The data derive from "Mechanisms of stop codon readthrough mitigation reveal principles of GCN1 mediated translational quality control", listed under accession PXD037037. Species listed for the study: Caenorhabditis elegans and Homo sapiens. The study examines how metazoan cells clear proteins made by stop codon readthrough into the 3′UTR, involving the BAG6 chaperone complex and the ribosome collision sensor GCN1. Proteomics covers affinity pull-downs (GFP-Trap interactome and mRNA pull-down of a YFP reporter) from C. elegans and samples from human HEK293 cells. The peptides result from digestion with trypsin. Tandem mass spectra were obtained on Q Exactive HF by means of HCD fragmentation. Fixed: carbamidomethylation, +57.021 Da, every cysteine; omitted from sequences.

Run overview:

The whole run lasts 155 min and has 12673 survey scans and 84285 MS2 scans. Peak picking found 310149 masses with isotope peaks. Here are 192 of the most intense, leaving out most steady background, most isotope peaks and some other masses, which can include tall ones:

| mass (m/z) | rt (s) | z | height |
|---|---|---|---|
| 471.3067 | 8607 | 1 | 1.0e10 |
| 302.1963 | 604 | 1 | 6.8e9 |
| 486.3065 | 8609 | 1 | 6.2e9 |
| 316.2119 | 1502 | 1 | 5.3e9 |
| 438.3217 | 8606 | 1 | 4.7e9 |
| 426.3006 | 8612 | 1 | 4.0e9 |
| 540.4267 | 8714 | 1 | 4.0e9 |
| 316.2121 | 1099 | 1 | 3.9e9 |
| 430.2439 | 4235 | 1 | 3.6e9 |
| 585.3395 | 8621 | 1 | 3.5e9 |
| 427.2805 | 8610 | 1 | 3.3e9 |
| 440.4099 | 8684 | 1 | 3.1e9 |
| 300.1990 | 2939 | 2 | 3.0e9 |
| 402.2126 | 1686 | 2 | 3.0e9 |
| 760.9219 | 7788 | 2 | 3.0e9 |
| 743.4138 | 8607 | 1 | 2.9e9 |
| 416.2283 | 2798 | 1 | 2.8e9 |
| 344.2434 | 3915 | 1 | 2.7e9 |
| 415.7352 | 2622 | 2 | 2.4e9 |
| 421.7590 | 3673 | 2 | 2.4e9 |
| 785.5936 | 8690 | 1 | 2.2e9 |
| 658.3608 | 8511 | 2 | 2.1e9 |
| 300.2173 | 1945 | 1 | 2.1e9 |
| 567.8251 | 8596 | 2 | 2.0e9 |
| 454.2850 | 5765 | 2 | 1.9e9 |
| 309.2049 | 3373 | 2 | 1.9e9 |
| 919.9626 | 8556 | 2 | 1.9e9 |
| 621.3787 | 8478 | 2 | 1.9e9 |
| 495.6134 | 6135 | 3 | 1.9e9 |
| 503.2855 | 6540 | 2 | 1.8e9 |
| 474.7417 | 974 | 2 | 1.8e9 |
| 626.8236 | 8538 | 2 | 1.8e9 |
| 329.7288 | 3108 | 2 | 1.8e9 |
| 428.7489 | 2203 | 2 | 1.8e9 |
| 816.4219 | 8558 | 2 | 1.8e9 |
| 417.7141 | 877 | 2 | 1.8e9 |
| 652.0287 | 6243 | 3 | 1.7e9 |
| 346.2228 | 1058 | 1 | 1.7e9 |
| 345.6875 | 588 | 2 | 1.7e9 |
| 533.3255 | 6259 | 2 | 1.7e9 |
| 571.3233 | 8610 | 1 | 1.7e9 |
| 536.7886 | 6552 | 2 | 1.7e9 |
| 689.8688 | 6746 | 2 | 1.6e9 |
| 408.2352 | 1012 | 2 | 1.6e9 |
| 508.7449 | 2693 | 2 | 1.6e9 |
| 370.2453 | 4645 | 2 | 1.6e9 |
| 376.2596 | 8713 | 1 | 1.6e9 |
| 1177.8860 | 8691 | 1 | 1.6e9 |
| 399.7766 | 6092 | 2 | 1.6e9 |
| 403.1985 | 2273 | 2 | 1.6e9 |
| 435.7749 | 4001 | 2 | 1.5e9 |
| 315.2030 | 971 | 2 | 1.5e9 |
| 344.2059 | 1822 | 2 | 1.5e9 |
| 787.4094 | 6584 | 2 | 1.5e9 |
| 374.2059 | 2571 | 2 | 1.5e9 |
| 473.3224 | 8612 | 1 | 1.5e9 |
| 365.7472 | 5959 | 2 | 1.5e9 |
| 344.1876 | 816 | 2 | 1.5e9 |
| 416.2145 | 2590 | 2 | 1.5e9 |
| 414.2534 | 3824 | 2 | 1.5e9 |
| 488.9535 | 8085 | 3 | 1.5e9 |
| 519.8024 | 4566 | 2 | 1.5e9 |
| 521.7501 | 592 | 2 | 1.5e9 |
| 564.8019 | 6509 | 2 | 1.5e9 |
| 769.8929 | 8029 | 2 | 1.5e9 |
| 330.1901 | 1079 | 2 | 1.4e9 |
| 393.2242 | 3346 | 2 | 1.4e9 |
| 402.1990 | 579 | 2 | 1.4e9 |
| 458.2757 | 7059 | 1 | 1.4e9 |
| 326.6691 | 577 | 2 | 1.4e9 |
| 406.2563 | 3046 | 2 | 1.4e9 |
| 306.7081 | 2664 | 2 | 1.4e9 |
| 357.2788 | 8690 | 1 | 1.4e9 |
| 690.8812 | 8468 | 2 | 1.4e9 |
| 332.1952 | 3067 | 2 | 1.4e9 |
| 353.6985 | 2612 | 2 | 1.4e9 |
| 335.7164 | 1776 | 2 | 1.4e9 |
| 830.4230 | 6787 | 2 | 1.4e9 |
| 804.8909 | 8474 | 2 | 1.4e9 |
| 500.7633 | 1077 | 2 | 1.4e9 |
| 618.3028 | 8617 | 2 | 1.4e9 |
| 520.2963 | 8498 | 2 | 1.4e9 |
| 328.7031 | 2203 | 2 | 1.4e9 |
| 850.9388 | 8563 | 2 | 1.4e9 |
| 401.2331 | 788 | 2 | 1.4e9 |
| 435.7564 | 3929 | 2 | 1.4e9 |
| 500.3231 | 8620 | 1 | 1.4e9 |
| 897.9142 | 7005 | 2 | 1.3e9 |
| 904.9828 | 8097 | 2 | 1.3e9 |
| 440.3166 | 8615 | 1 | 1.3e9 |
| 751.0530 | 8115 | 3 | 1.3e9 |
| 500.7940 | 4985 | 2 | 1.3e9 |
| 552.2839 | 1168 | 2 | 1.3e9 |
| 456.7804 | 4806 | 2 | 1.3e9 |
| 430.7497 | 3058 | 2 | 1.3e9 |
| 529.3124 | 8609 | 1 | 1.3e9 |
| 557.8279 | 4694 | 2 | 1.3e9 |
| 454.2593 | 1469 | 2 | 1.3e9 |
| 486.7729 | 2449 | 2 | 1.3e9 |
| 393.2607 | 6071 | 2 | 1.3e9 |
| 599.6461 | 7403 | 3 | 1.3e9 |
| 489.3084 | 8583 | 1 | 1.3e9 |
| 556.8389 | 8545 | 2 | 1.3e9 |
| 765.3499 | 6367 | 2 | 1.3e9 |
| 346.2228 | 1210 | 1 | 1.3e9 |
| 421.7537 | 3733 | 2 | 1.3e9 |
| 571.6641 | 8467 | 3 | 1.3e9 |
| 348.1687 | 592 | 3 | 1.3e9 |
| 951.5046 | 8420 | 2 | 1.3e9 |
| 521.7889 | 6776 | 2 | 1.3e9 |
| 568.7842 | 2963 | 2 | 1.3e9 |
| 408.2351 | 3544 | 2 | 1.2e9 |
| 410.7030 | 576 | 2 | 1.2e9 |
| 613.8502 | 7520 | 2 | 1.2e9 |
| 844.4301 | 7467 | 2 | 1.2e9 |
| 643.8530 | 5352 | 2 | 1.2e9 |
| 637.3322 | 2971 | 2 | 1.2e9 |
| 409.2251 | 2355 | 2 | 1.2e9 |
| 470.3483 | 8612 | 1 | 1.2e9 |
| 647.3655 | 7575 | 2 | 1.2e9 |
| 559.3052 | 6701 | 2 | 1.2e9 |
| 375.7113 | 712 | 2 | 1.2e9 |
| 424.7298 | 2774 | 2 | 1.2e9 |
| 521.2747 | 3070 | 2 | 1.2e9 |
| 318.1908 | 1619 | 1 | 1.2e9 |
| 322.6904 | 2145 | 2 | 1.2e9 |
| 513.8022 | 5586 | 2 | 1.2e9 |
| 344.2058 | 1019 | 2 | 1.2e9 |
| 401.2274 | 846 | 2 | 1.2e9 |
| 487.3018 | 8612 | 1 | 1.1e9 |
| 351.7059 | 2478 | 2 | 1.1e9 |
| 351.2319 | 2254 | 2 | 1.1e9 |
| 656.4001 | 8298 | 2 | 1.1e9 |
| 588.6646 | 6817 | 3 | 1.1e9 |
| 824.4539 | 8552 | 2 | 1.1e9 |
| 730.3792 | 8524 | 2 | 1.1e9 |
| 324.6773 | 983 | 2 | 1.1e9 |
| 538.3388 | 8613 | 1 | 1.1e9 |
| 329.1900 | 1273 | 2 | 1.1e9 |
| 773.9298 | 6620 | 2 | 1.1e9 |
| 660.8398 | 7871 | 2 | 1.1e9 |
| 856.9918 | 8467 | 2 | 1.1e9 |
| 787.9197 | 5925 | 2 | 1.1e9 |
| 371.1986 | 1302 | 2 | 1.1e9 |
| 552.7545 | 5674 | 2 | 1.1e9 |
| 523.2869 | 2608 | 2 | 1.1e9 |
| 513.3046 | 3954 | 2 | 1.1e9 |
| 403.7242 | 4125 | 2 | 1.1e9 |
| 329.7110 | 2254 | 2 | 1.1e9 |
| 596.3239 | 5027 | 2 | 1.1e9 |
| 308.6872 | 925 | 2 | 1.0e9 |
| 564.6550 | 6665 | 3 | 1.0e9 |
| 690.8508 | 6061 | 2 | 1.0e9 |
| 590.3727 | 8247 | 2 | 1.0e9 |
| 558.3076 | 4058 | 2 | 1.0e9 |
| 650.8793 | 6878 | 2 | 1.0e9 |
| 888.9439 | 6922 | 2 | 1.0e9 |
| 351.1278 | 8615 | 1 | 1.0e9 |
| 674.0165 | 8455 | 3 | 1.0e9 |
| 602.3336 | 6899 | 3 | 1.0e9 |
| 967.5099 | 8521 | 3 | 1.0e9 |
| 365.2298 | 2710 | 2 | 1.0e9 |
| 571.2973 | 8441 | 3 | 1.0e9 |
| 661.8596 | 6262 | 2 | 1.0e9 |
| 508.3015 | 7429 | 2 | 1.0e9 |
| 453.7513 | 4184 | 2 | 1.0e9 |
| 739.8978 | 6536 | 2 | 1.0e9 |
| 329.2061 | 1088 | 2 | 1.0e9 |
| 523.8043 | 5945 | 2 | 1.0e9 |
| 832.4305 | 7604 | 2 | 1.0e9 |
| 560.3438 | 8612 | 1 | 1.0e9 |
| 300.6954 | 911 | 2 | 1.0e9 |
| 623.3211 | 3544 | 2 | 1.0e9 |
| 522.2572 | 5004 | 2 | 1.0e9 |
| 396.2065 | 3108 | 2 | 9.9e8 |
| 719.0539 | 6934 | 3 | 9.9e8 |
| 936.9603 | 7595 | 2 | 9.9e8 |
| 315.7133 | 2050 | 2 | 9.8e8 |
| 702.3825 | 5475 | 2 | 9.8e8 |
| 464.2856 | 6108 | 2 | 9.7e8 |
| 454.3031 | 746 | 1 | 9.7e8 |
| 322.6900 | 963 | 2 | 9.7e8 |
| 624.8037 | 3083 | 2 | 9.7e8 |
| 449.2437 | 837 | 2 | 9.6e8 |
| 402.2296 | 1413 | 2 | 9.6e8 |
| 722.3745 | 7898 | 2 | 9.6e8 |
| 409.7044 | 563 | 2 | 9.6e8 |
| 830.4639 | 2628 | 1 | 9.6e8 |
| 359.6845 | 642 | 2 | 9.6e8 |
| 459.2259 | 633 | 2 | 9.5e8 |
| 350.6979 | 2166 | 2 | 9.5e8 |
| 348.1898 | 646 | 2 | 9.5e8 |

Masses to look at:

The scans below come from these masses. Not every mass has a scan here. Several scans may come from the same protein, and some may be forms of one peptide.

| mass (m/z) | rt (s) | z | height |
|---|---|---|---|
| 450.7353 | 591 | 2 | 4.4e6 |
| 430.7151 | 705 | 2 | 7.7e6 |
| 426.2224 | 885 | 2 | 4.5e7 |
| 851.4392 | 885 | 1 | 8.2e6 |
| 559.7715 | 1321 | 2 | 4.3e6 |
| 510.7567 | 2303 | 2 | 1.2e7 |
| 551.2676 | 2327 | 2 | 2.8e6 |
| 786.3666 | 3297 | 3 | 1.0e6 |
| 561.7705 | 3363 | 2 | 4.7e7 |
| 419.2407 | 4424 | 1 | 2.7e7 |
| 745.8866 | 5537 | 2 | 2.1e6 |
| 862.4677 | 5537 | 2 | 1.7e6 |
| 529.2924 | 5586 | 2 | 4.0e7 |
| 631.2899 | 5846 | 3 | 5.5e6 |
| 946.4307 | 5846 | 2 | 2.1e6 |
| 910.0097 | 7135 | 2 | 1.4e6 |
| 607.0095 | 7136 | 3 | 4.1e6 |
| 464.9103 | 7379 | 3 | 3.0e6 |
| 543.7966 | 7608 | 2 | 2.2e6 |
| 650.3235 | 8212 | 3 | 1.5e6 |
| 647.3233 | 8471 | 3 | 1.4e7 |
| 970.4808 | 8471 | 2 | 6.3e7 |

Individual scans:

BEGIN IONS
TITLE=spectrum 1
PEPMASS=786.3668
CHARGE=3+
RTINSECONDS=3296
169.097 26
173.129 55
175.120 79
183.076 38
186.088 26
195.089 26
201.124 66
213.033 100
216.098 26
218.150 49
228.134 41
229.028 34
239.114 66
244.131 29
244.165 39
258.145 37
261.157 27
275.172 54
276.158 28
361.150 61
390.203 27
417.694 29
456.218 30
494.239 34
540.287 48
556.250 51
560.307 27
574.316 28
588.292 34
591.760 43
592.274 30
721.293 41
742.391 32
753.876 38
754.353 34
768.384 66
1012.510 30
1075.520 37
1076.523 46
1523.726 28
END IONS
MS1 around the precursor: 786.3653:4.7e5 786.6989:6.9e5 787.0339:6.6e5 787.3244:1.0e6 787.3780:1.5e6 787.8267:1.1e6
Potential peptides:
1. THEESHIYNAYETEIHQQK, fairly high, 90%
Source protein: ZM domain-containing protein (hpo-34, Q6A2D2)
Assigned peaks:
* 239.114 = b2
* 258.145 = y2-NH3
* 275.172 = y2
* 361.150 = b6^2
* 417.694 = b7^2
* 540.287 = y4
* 556.250 = b9^2
* 588.292 = y9^2
* 591.760 = b10^2
* 721.293 = b6
* 1012.510 = y8
* 1523.726 = y12

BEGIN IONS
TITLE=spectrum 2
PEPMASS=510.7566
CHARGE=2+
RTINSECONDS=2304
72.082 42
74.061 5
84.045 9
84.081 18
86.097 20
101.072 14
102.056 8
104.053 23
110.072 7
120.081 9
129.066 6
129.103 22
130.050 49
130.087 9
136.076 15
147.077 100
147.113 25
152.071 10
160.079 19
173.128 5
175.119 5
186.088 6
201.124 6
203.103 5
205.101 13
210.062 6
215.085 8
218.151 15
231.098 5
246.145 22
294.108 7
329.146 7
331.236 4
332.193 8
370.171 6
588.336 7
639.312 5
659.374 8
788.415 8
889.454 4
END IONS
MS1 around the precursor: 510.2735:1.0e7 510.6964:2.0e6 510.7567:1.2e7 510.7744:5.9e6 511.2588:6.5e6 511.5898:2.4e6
Potential peptides:
1. MTEAGAEALK, high, 98%
Source protein: Probable mitochondrial import inner membrane translocase subunit tin-44 (tin-44, O02161)
Assigned peaks:
* 74.061 = Imm-T
* 84.045 = Imm-E-H2O
* 84.081 = Imm-K-NH3
* 86.097 = Imm-L/I
* 102.056 = Imm-E
* 104.053 = Imm-M
* 129.103 = y1-H2O
* 130.087 = y1-NH3
* 147.113 = y1
* 205.101 = a2
* 215.085 = b2-H2O
* 329.146 = EAGA internal
* 331.236 = y3
* 588.336 = y6
* 659.374 = y7
* 788.415 = y8

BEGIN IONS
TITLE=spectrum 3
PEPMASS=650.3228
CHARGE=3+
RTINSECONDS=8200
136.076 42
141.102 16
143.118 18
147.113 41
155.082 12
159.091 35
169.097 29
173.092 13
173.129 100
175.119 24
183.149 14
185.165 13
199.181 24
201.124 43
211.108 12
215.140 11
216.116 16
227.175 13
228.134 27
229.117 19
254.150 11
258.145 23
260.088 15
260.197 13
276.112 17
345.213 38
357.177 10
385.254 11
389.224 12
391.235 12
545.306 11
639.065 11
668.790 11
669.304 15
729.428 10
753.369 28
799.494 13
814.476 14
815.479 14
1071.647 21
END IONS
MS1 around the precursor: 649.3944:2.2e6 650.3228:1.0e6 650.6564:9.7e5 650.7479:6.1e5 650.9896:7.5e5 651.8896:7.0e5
Potential peptides:
1. TVGWPAFATHDETLFEK, very low, 30%
2. none of these, medium, 70%
Source protein: Phosphorylase b kinase regulatory subunit (CELE_Y67D8A.2, H2L0I6), if the peptide is right
Assigned peaks:
* 147.113 = y1
* 159.091 = Imm-W
* 173.129 = a2
* 201.124 = b2
* 258.145 = b3
* 753.369 = y13^2

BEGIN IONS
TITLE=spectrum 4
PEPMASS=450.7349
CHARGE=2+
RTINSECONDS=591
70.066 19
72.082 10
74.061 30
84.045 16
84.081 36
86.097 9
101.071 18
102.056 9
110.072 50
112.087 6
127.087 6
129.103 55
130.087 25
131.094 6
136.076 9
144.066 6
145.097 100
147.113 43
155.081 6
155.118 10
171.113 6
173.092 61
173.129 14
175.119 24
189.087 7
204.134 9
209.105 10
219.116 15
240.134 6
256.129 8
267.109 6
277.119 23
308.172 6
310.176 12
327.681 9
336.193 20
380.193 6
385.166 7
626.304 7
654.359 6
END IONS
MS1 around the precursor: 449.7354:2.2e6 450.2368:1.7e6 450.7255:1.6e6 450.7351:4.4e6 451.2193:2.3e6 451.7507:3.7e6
Potential peptides:
1. M[Oxidation]VHEIQK, high, 98%
Source protein: Probable mitochondrial import inner membrane translocase subunit tin-44 (tin-44, O02161)
Assigned peaks:
* 72.082 = Imm-V
* 84.045 = Imm-E-H2O
* 84.081 = Imm-K-NH3
* 86.097 = Imm-L/I
* 101.071 = Imm-Q
* 102.056 = Imm-E
* 110.072 = Imm-H
* 129.103 = y1-H2O
* 130.087 = y1-NH3
* 147.113 = y1
* 219.116 = a2
* 327.681 = y5^2
* 380.193 = HEI internal
* 626.304 = b5
* 654.359 = y5

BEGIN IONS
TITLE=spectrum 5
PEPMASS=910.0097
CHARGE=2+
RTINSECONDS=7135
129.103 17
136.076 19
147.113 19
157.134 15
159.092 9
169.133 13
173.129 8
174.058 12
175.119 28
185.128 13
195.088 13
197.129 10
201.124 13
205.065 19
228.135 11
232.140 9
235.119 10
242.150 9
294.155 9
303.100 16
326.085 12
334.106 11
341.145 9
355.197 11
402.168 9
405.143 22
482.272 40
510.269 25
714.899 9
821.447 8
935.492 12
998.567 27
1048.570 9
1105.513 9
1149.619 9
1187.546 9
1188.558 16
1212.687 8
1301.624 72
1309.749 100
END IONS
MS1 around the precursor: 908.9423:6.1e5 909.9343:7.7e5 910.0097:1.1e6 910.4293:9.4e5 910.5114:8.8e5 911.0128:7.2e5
Potential peptides:
1. SITAHPTLPLAASVGIDR, fairly high, 90%
Source protein: WD repeat-containing protein 74 (CELE_T06E6.1, O45757)
Assigned peaks:
* 173.129 = a2
* 175.119 = y1
* 201.124 = b2
* 355.197 = b4-H2O
* 482.272 = a5
* 510.269 = b5
* 714.899 = y14-H2O^2
* 821.447 = b8
* 998.567 = y10
* 1212.687 = y12
* 1309.749 = y13
Likely also present: GM[Oxidation]EAIPVAGGAFSNYYR [z=2] - b2 205.065, b3 334.106, b4 405.143, y10 1105.513, y12 1301.624

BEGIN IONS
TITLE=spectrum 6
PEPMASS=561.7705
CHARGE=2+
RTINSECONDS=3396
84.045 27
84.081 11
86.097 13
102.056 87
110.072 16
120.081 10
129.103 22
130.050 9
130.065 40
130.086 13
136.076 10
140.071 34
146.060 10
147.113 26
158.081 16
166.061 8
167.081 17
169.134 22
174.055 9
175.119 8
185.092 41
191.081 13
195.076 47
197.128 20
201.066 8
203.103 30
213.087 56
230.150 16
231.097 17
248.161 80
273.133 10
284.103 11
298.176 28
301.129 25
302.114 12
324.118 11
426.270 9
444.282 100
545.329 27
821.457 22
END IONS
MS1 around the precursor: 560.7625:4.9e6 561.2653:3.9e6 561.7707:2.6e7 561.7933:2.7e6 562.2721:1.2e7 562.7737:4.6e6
Potential peptides: unknown

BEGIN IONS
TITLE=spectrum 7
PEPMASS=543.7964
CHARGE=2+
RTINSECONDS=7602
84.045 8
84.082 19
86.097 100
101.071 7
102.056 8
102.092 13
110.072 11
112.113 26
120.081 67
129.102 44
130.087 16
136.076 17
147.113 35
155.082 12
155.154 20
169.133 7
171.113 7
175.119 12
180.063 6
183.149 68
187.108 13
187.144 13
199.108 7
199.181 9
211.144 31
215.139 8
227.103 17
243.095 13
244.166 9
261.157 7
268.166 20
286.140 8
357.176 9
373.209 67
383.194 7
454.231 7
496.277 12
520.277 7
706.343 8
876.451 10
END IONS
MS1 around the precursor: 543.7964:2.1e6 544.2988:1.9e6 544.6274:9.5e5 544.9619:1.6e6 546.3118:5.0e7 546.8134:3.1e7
Potential peptides:
1. [Delta:H(2)C(2)]-IAGLDAFPEK, fairly high, 90%
Source protein: NADH dehydrogenase [ubiquinone] 1 alpha subcomplex subunit 1 (ndua-1, Q9U3H4)
Assigned peaks:
* 84.045 = Imm-E-H2O
* 84.082 = Imm-K-NH3
* 86.097 = Imm-L/I
* 102.056 = Imm-E
* 112.113 = a1
* 120.081 = Imm-F
* 129.102 = y1-H2O
* 130.087 = y1-NH3
* 147.113 = y1
* 171.113 = GL internal
* 183.149 = a2
* 199.108 = PE-CO internal
* 211.144 = b2
* 227.103 = PE internal
* 268.166 = b3
* 286.140 = GLD internal
* 357.176 = AGLD internal
* 373.209 = y3
* 496.277 = b5
* 520.277 = y4
* 706.343 = y6
* 876.451 = y8

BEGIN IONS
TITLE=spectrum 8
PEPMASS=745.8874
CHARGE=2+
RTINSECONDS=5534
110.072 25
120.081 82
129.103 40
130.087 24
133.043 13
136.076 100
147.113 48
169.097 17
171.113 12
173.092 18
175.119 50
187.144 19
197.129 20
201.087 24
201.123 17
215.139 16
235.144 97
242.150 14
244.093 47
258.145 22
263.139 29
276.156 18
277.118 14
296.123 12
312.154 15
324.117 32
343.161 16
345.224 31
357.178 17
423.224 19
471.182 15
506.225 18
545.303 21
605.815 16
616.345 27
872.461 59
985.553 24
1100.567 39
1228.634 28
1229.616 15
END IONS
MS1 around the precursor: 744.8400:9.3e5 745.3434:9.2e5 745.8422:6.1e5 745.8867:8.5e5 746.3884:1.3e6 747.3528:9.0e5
Potential peptides:
1. YVQDIQQAAEGLR, high, 99%
Source protein: MFS domain-containing protein (CELE_Y69E1A.1, Q9XW39)
Assigned peaks:
* 136.076 = Imm-Y
* 171.113 = GL internal
* 173.092 = AE-CO internal
* 175.119 = y1
* 201.087 = AE internal
* 235.144 = a2
* 242.150 = IQ internal
* 244.093 = QD internal
* 263.139 = b2
* 343.161 = VQD internal
* 345.224 = y3
* 357.178 = QDI internal
* 506.225 = b4
* 545.303 = y5
* 605.815 = y11-H2O^2
* 616.345 = y6
* 872.461 = y8
* 985.553 = y9
* 1100.567 = y10
* 1228.634 = y11

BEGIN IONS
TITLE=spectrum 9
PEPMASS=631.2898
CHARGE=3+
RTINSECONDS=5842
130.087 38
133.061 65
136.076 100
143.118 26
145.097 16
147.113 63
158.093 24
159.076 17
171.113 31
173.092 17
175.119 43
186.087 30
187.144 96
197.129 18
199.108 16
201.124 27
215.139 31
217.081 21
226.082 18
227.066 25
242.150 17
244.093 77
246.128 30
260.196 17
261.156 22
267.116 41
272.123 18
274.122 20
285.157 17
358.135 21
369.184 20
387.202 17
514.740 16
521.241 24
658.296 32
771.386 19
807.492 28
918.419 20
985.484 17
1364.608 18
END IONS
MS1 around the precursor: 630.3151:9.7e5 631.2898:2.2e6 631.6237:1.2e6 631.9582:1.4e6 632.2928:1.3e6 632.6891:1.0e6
Potential peptides:
1. DQNAVTDYDVLHMENK, high, 99%
Source protein: Moesin/ezrin/radixin homolog 1 (erm-1, G5EGU8)
Assigned peaks:
* 130.087 = y1-NH3
* 136.076 = Imm-Y
* 147.113 = y1
* 226.082 = b2-H2O
* 227.066 = b2-NH3
* 244.093 = b2
* 261.156 = y2
* 285.157 = NAV internal
* 358.135 = b3
* 521.241 = y4
* 658.296 = y5
* 771.386 = y6
* 985.484 = y8
* 1364.608 = y11

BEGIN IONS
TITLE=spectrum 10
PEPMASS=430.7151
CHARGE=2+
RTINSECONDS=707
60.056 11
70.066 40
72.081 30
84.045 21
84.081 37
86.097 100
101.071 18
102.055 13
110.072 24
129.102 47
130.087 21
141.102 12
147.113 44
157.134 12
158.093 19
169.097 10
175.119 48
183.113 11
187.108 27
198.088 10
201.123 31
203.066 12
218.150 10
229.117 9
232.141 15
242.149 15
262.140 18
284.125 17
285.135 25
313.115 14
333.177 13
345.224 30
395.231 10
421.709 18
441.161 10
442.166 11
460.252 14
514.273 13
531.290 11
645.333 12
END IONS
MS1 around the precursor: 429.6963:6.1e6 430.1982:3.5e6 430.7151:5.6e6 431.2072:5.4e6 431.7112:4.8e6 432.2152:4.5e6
Potential peptides:
1. QSNADLGR, high, 99%
Source protein: t-SNARE coiled-coil homology domain-containing protein (vti-1, O18230)
Assigned peaks:
* 84.045 = Imm-Q-NH3
* 86.097 = Imm-L/I
* 101.071 = a1
* 158.093 = y1-NH3
* 175.119 = y1
* 198.088 = b2-H2O
* 232.141 = y2
* 313.115 = b3-NH3
* 345.224 = y3
* 421.709 = p-H2O^2
* 460.252 = y4
* 531.290 = y5
* 645.333 = y6

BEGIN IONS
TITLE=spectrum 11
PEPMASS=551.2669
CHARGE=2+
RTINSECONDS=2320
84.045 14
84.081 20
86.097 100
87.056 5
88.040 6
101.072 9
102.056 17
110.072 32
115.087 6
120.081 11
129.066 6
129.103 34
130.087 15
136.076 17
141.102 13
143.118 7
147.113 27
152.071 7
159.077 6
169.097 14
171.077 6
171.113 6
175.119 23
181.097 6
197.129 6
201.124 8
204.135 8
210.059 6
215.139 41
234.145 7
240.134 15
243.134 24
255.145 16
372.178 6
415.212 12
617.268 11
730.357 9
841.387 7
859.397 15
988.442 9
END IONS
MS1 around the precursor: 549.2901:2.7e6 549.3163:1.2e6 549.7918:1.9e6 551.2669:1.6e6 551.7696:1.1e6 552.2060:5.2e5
Potential peptides:
1. IEELSDHMK, high, 99%
Source protein: Probable mitochondrial import inner membrane translocase subunit tin-44 (tin-44, O02161)
Assigned peaks:
* 84.045 = Imm-E-H2O
* 84.081 = Imm-K-NH3
* 86.097 = Imm-L/I
* 88.040 = Imm-D
* 102.056 = Imm-E
* 110.072 = Imm-H
* 129.103 = y1-H2O
* 130.087 = y1-NH3
* 147.113 = y1
* 201.124 = LS internal
* 215.139 = a2
* 243.134 = b2
* 372.178 = b3
* 415.212 = y3
* 617.268 = y5
* 730.357 = y6
* 841.387 = y7-H2O
* 859.397 = y7
* 988.442 = y8

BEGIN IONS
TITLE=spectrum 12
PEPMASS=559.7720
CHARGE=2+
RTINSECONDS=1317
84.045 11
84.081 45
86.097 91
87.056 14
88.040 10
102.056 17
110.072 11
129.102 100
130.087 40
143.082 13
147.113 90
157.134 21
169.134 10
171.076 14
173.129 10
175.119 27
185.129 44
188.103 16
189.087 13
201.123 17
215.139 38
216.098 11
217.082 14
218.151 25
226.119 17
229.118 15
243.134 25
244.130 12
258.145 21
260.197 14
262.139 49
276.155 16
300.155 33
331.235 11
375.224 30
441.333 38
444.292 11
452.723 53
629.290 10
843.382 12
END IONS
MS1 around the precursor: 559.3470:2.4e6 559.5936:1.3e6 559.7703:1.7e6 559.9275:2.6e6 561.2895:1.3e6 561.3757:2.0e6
Potential peptides:
1. VDIRDDEEK, very low, 35%
2. none of these, medium, 65%
Assigned peaks:
* 84.045 = Imm-E-H2O
* 84.081 = Imm-K-NH3
* 86.097 = Imm-L/I
* 88.040 = Imm-D
* 102.056 = Imm-E
* 129.102 = y1-H2O
* 130.087 = y1-NH3
* 147.113 = y1
* 258.145 = y2-H2O
* 276.155 = y2
* 452.723 = y7^2
* 843.382 = b7

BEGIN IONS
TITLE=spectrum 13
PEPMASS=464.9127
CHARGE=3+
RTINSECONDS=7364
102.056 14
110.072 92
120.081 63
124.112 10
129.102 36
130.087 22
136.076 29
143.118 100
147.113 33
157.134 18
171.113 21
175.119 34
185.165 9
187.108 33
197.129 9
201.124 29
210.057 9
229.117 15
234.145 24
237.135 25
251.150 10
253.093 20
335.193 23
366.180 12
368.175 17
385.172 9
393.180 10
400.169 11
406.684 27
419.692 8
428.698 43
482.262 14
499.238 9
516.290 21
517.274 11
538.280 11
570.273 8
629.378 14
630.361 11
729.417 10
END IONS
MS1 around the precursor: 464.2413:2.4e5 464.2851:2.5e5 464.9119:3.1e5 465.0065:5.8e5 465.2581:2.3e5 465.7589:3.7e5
Potential peptides:
1. VHM[Dioxidation]VAIDIFTSK, fairly high, 85%
2. none of these, very low, 15%
Source protein: Eukaryotic translation initiation factor 5A-2 (iff-2, Q20751)
Assigned peaks:
* 110.072 = Imm-H
* 120.081 = Imm-F
* 129.102 = y1-H2O
* 130.087 = y1-NH3
* 147.113 = y1
* 234.145 = y2
* 237.135 = b2
* 335.193 = y3
* 400.169 = b3
* 482.262 = y4
* 499.238 = b4
* 570.273 = b5

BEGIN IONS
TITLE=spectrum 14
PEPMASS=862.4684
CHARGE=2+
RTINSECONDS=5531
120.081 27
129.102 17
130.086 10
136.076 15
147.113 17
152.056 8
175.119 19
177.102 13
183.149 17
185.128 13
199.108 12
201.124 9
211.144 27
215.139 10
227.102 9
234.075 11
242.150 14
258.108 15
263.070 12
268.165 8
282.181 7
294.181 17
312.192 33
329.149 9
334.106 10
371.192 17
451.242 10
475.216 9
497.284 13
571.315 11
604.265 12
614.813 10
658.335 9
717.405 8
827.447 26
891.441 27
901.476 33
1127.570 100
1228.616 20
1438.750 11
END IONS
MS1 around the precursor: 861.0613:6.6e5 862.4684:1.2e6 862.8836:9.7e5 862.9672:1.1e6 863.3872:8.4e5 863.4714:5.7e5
Potential peptides:
1. LATPLTPEPSSGTVTPR, fairly high, 90%
Source protein: Phosphorylase b kinase regulatory subunit (CELE_Y67D8A.2, H2L0I6)
Assigned peaks:
* 175.119 = y1
* 185.128 = b2
* 268.165 = b3-H2O
* 294.181 = TPL-H2O internal
* 312.192 = TPL internal
* 451.242 = y9^2
* 614.813 = y12^2
* 901.476 = y9
* 1127.570 = y11
* 1228.616 = y12
* 1438.750 = y14

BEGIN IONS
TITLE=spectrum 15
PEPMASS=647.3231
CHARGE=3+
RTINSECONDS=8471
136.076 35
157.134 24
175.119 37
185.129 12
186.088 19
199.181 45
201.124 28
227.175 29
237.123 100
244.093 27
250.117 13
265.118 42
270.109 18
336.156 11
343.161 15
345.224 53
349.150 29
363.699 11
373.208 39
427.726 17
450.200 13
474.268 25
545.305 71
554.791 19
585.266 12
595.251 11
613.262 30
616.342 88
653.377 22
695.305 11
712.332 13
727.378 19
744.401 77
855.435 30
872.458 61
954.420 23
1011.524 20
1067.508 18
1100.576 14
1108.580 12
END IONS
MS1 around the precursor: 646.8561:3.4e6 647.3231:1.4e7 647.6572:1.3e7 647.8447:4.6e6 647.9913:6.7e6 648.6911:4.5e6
Relative to scan 8, this peptide measures about 449.19 Da heavier. The peaks in common include scan 8's y1, y3, y5, y6, y8 and y10. Shifted by that mass: scan 8's b2 to 712.332 (b6 here).
Potential peptides:
1. TYANYVQDIQQAAEGLR, high, 99%
Source protein: MFS domain-containing protein (CELE_Y69E1A.1, Q9XW39)
Assigned peaks:
* 136.076 = Imm-Y
* 175.119 = y1
* 186.088 = AN internal
* 237.123 = a2
* 244.093 = QD internal
* 265.118 = b2
* 336.156 = b3
* 343.161 = VQD internal
* 345.224 = y3
* 349.150 = YAN internal
* 363.699 = y7-H2O^2
* 427.726 = y8-H2O^2
* 450.200 = b4
* 474.268 = y4
* 545.305 = y5
* 585.266 = a5
* 595.251 = b5-H2O
* 613.262 = b5
* 616.342 = y6
* 695.305 = b6-NH3
* 712.332 = b6
* 727.378 = y7-NH3
* 744.401 = y7
* 855.435 = y8-NH3
* 872.458 = y8
* 1100.576 = y10

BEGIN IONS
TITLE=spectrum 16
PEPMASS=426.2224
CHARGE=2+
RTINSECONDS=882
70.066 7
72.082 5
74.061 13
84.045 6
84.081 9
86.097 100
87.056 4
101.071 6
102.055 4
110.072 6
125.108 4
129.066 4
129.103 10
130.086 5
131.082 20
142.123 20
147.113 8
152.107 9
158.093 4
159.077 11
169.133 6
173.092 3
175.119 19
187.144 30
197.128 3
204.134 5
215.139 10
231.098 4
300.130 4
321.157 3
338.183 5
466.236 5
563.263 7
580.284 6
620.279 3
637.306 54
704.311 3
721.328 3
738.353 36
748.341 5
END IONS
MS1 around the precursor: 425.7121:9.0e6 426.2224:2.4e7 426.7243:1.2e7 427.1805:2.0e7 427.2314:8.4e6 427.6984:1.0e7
Potential peptides:
1. LTGNQYR, high, 99%
Source protein: NADH dehydrogenase [ubiquinone] 1 alpha subcomplex subunit 1 (ndua-1, Q9U3H4)
Assigned peaks:
* 74.061 = Imm-T
* 84.045 = Imm-Q-NH3
* 86.097 = Imm-L/I
* 87.056 = Imm-N
* 101.071 = Imm-Q
* 131.082 = TG-CO internal
* 158.093 = y1-NH3
* 159.077 = TG internal
* 175.119 = y1
* 187.144 = a2
* 197.128 = b2-H2O
* 215.139 = b2
* 300.130 = GNQ internal
* 321.157 = y2-NH3
* 338.183 = y2
* 466.236 = y3
* 563.263 = y4-NH3
* 580.284 = y4
* 620.279 = y5-NH3
* 637.306 = y5
* 721.328 = y6-NH3
* 738.353 = y6

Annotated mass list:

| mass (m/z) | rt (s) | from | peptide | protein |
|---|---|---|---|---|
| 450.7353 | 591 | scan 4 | M[Oxidation]VHEIQK | tin-44 |
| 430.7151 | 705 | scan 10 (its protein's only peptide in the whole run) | QSNADLGR | vti-1 (rests on one peptide) |
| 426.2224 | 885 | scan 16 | LTGNQYR | ndua-1 |
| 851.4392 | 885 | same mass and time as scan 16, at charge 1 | LTGNQYR | ndua-1 |
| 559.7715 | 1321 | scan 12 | VDIRDDEEK (only a guess) | - |
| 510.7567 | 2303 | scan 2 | MTEAGAEALK | tin-44 |
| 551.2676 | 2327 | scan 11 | IEELSDHMK | tin-44 |
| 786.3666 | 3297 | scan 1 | THEESHIYNAYETEIHQQK | hpo-34 |
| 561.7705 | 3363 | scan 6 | unlabelled | - |
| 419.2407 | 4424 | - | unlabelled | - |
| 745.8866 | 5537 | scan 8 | YVQDIQQAAEGLR | MFS domain-containing protein (Q9XW39) |
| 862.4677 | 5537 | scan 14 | LATPLTPEPSSGTVTPR | Phosphorylase b kinase regulatory subunit (H2L0I6) |
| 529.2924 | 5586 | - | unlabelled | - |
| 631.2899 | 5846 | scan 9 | DQNAVTDYDVLHMENK | erm-1 |
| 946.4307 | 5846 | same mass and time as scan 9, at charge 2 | DQNAVTDYDVLHMENK | erm-1 |
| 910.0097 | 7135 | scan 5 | SITAHPTLPLAASVGIDR | WD repeat-containing protein 74 (O45757) |
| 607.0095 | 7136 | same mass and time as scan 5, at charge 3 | SITAHPTLPLAASVGIDR | WD repeat-containing protein 74 (O45757) |
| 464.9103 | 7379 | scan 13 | VHM[Dioxidation]VAIDIFTSK | iff-2 |
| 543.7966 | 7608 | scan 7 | [Delta:H(2)C(2)]-IAGLDAFPEK | ndua-1 |
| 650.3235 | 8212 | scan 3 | TVGWPAFATHDETLFEK (only a guess) | Phosphorylase b kinase regulatory subunit (H2L0I6), if the peptide is right |
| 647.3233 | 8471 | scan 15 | TYANYVQDIQQAAEGLR | MFS domain-containing protein (Q9XW39) |
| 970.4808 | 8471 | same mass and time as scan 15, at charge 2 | TYANYVQDIQQAAEGLR | MFS domain-containing protein (Q9XW39) |

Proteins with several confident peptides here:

- Scans 2, 4 and 11: 3 peptides of Probable mitochondrial import inner membrane translocase subunit tin-44 (tin-44, O02161). These scans cover residues 101-109, 111-117 and 124-133 of its 425 residues.
- Scans 7 and 16: 2 peptides of NADH dehydrogenase [ubiquinone] 1 alpha subcomplex subunit 1 (ndua-1, Q9U3H4). These scans cover residues 54-70 of its 70 residues.
- Scans 8 and 15: 2 peptides of MFS domain-containing protein (CELE_Y69E1A.1, Q9XW39). These scans cover residues 57-73 of its 322 residues.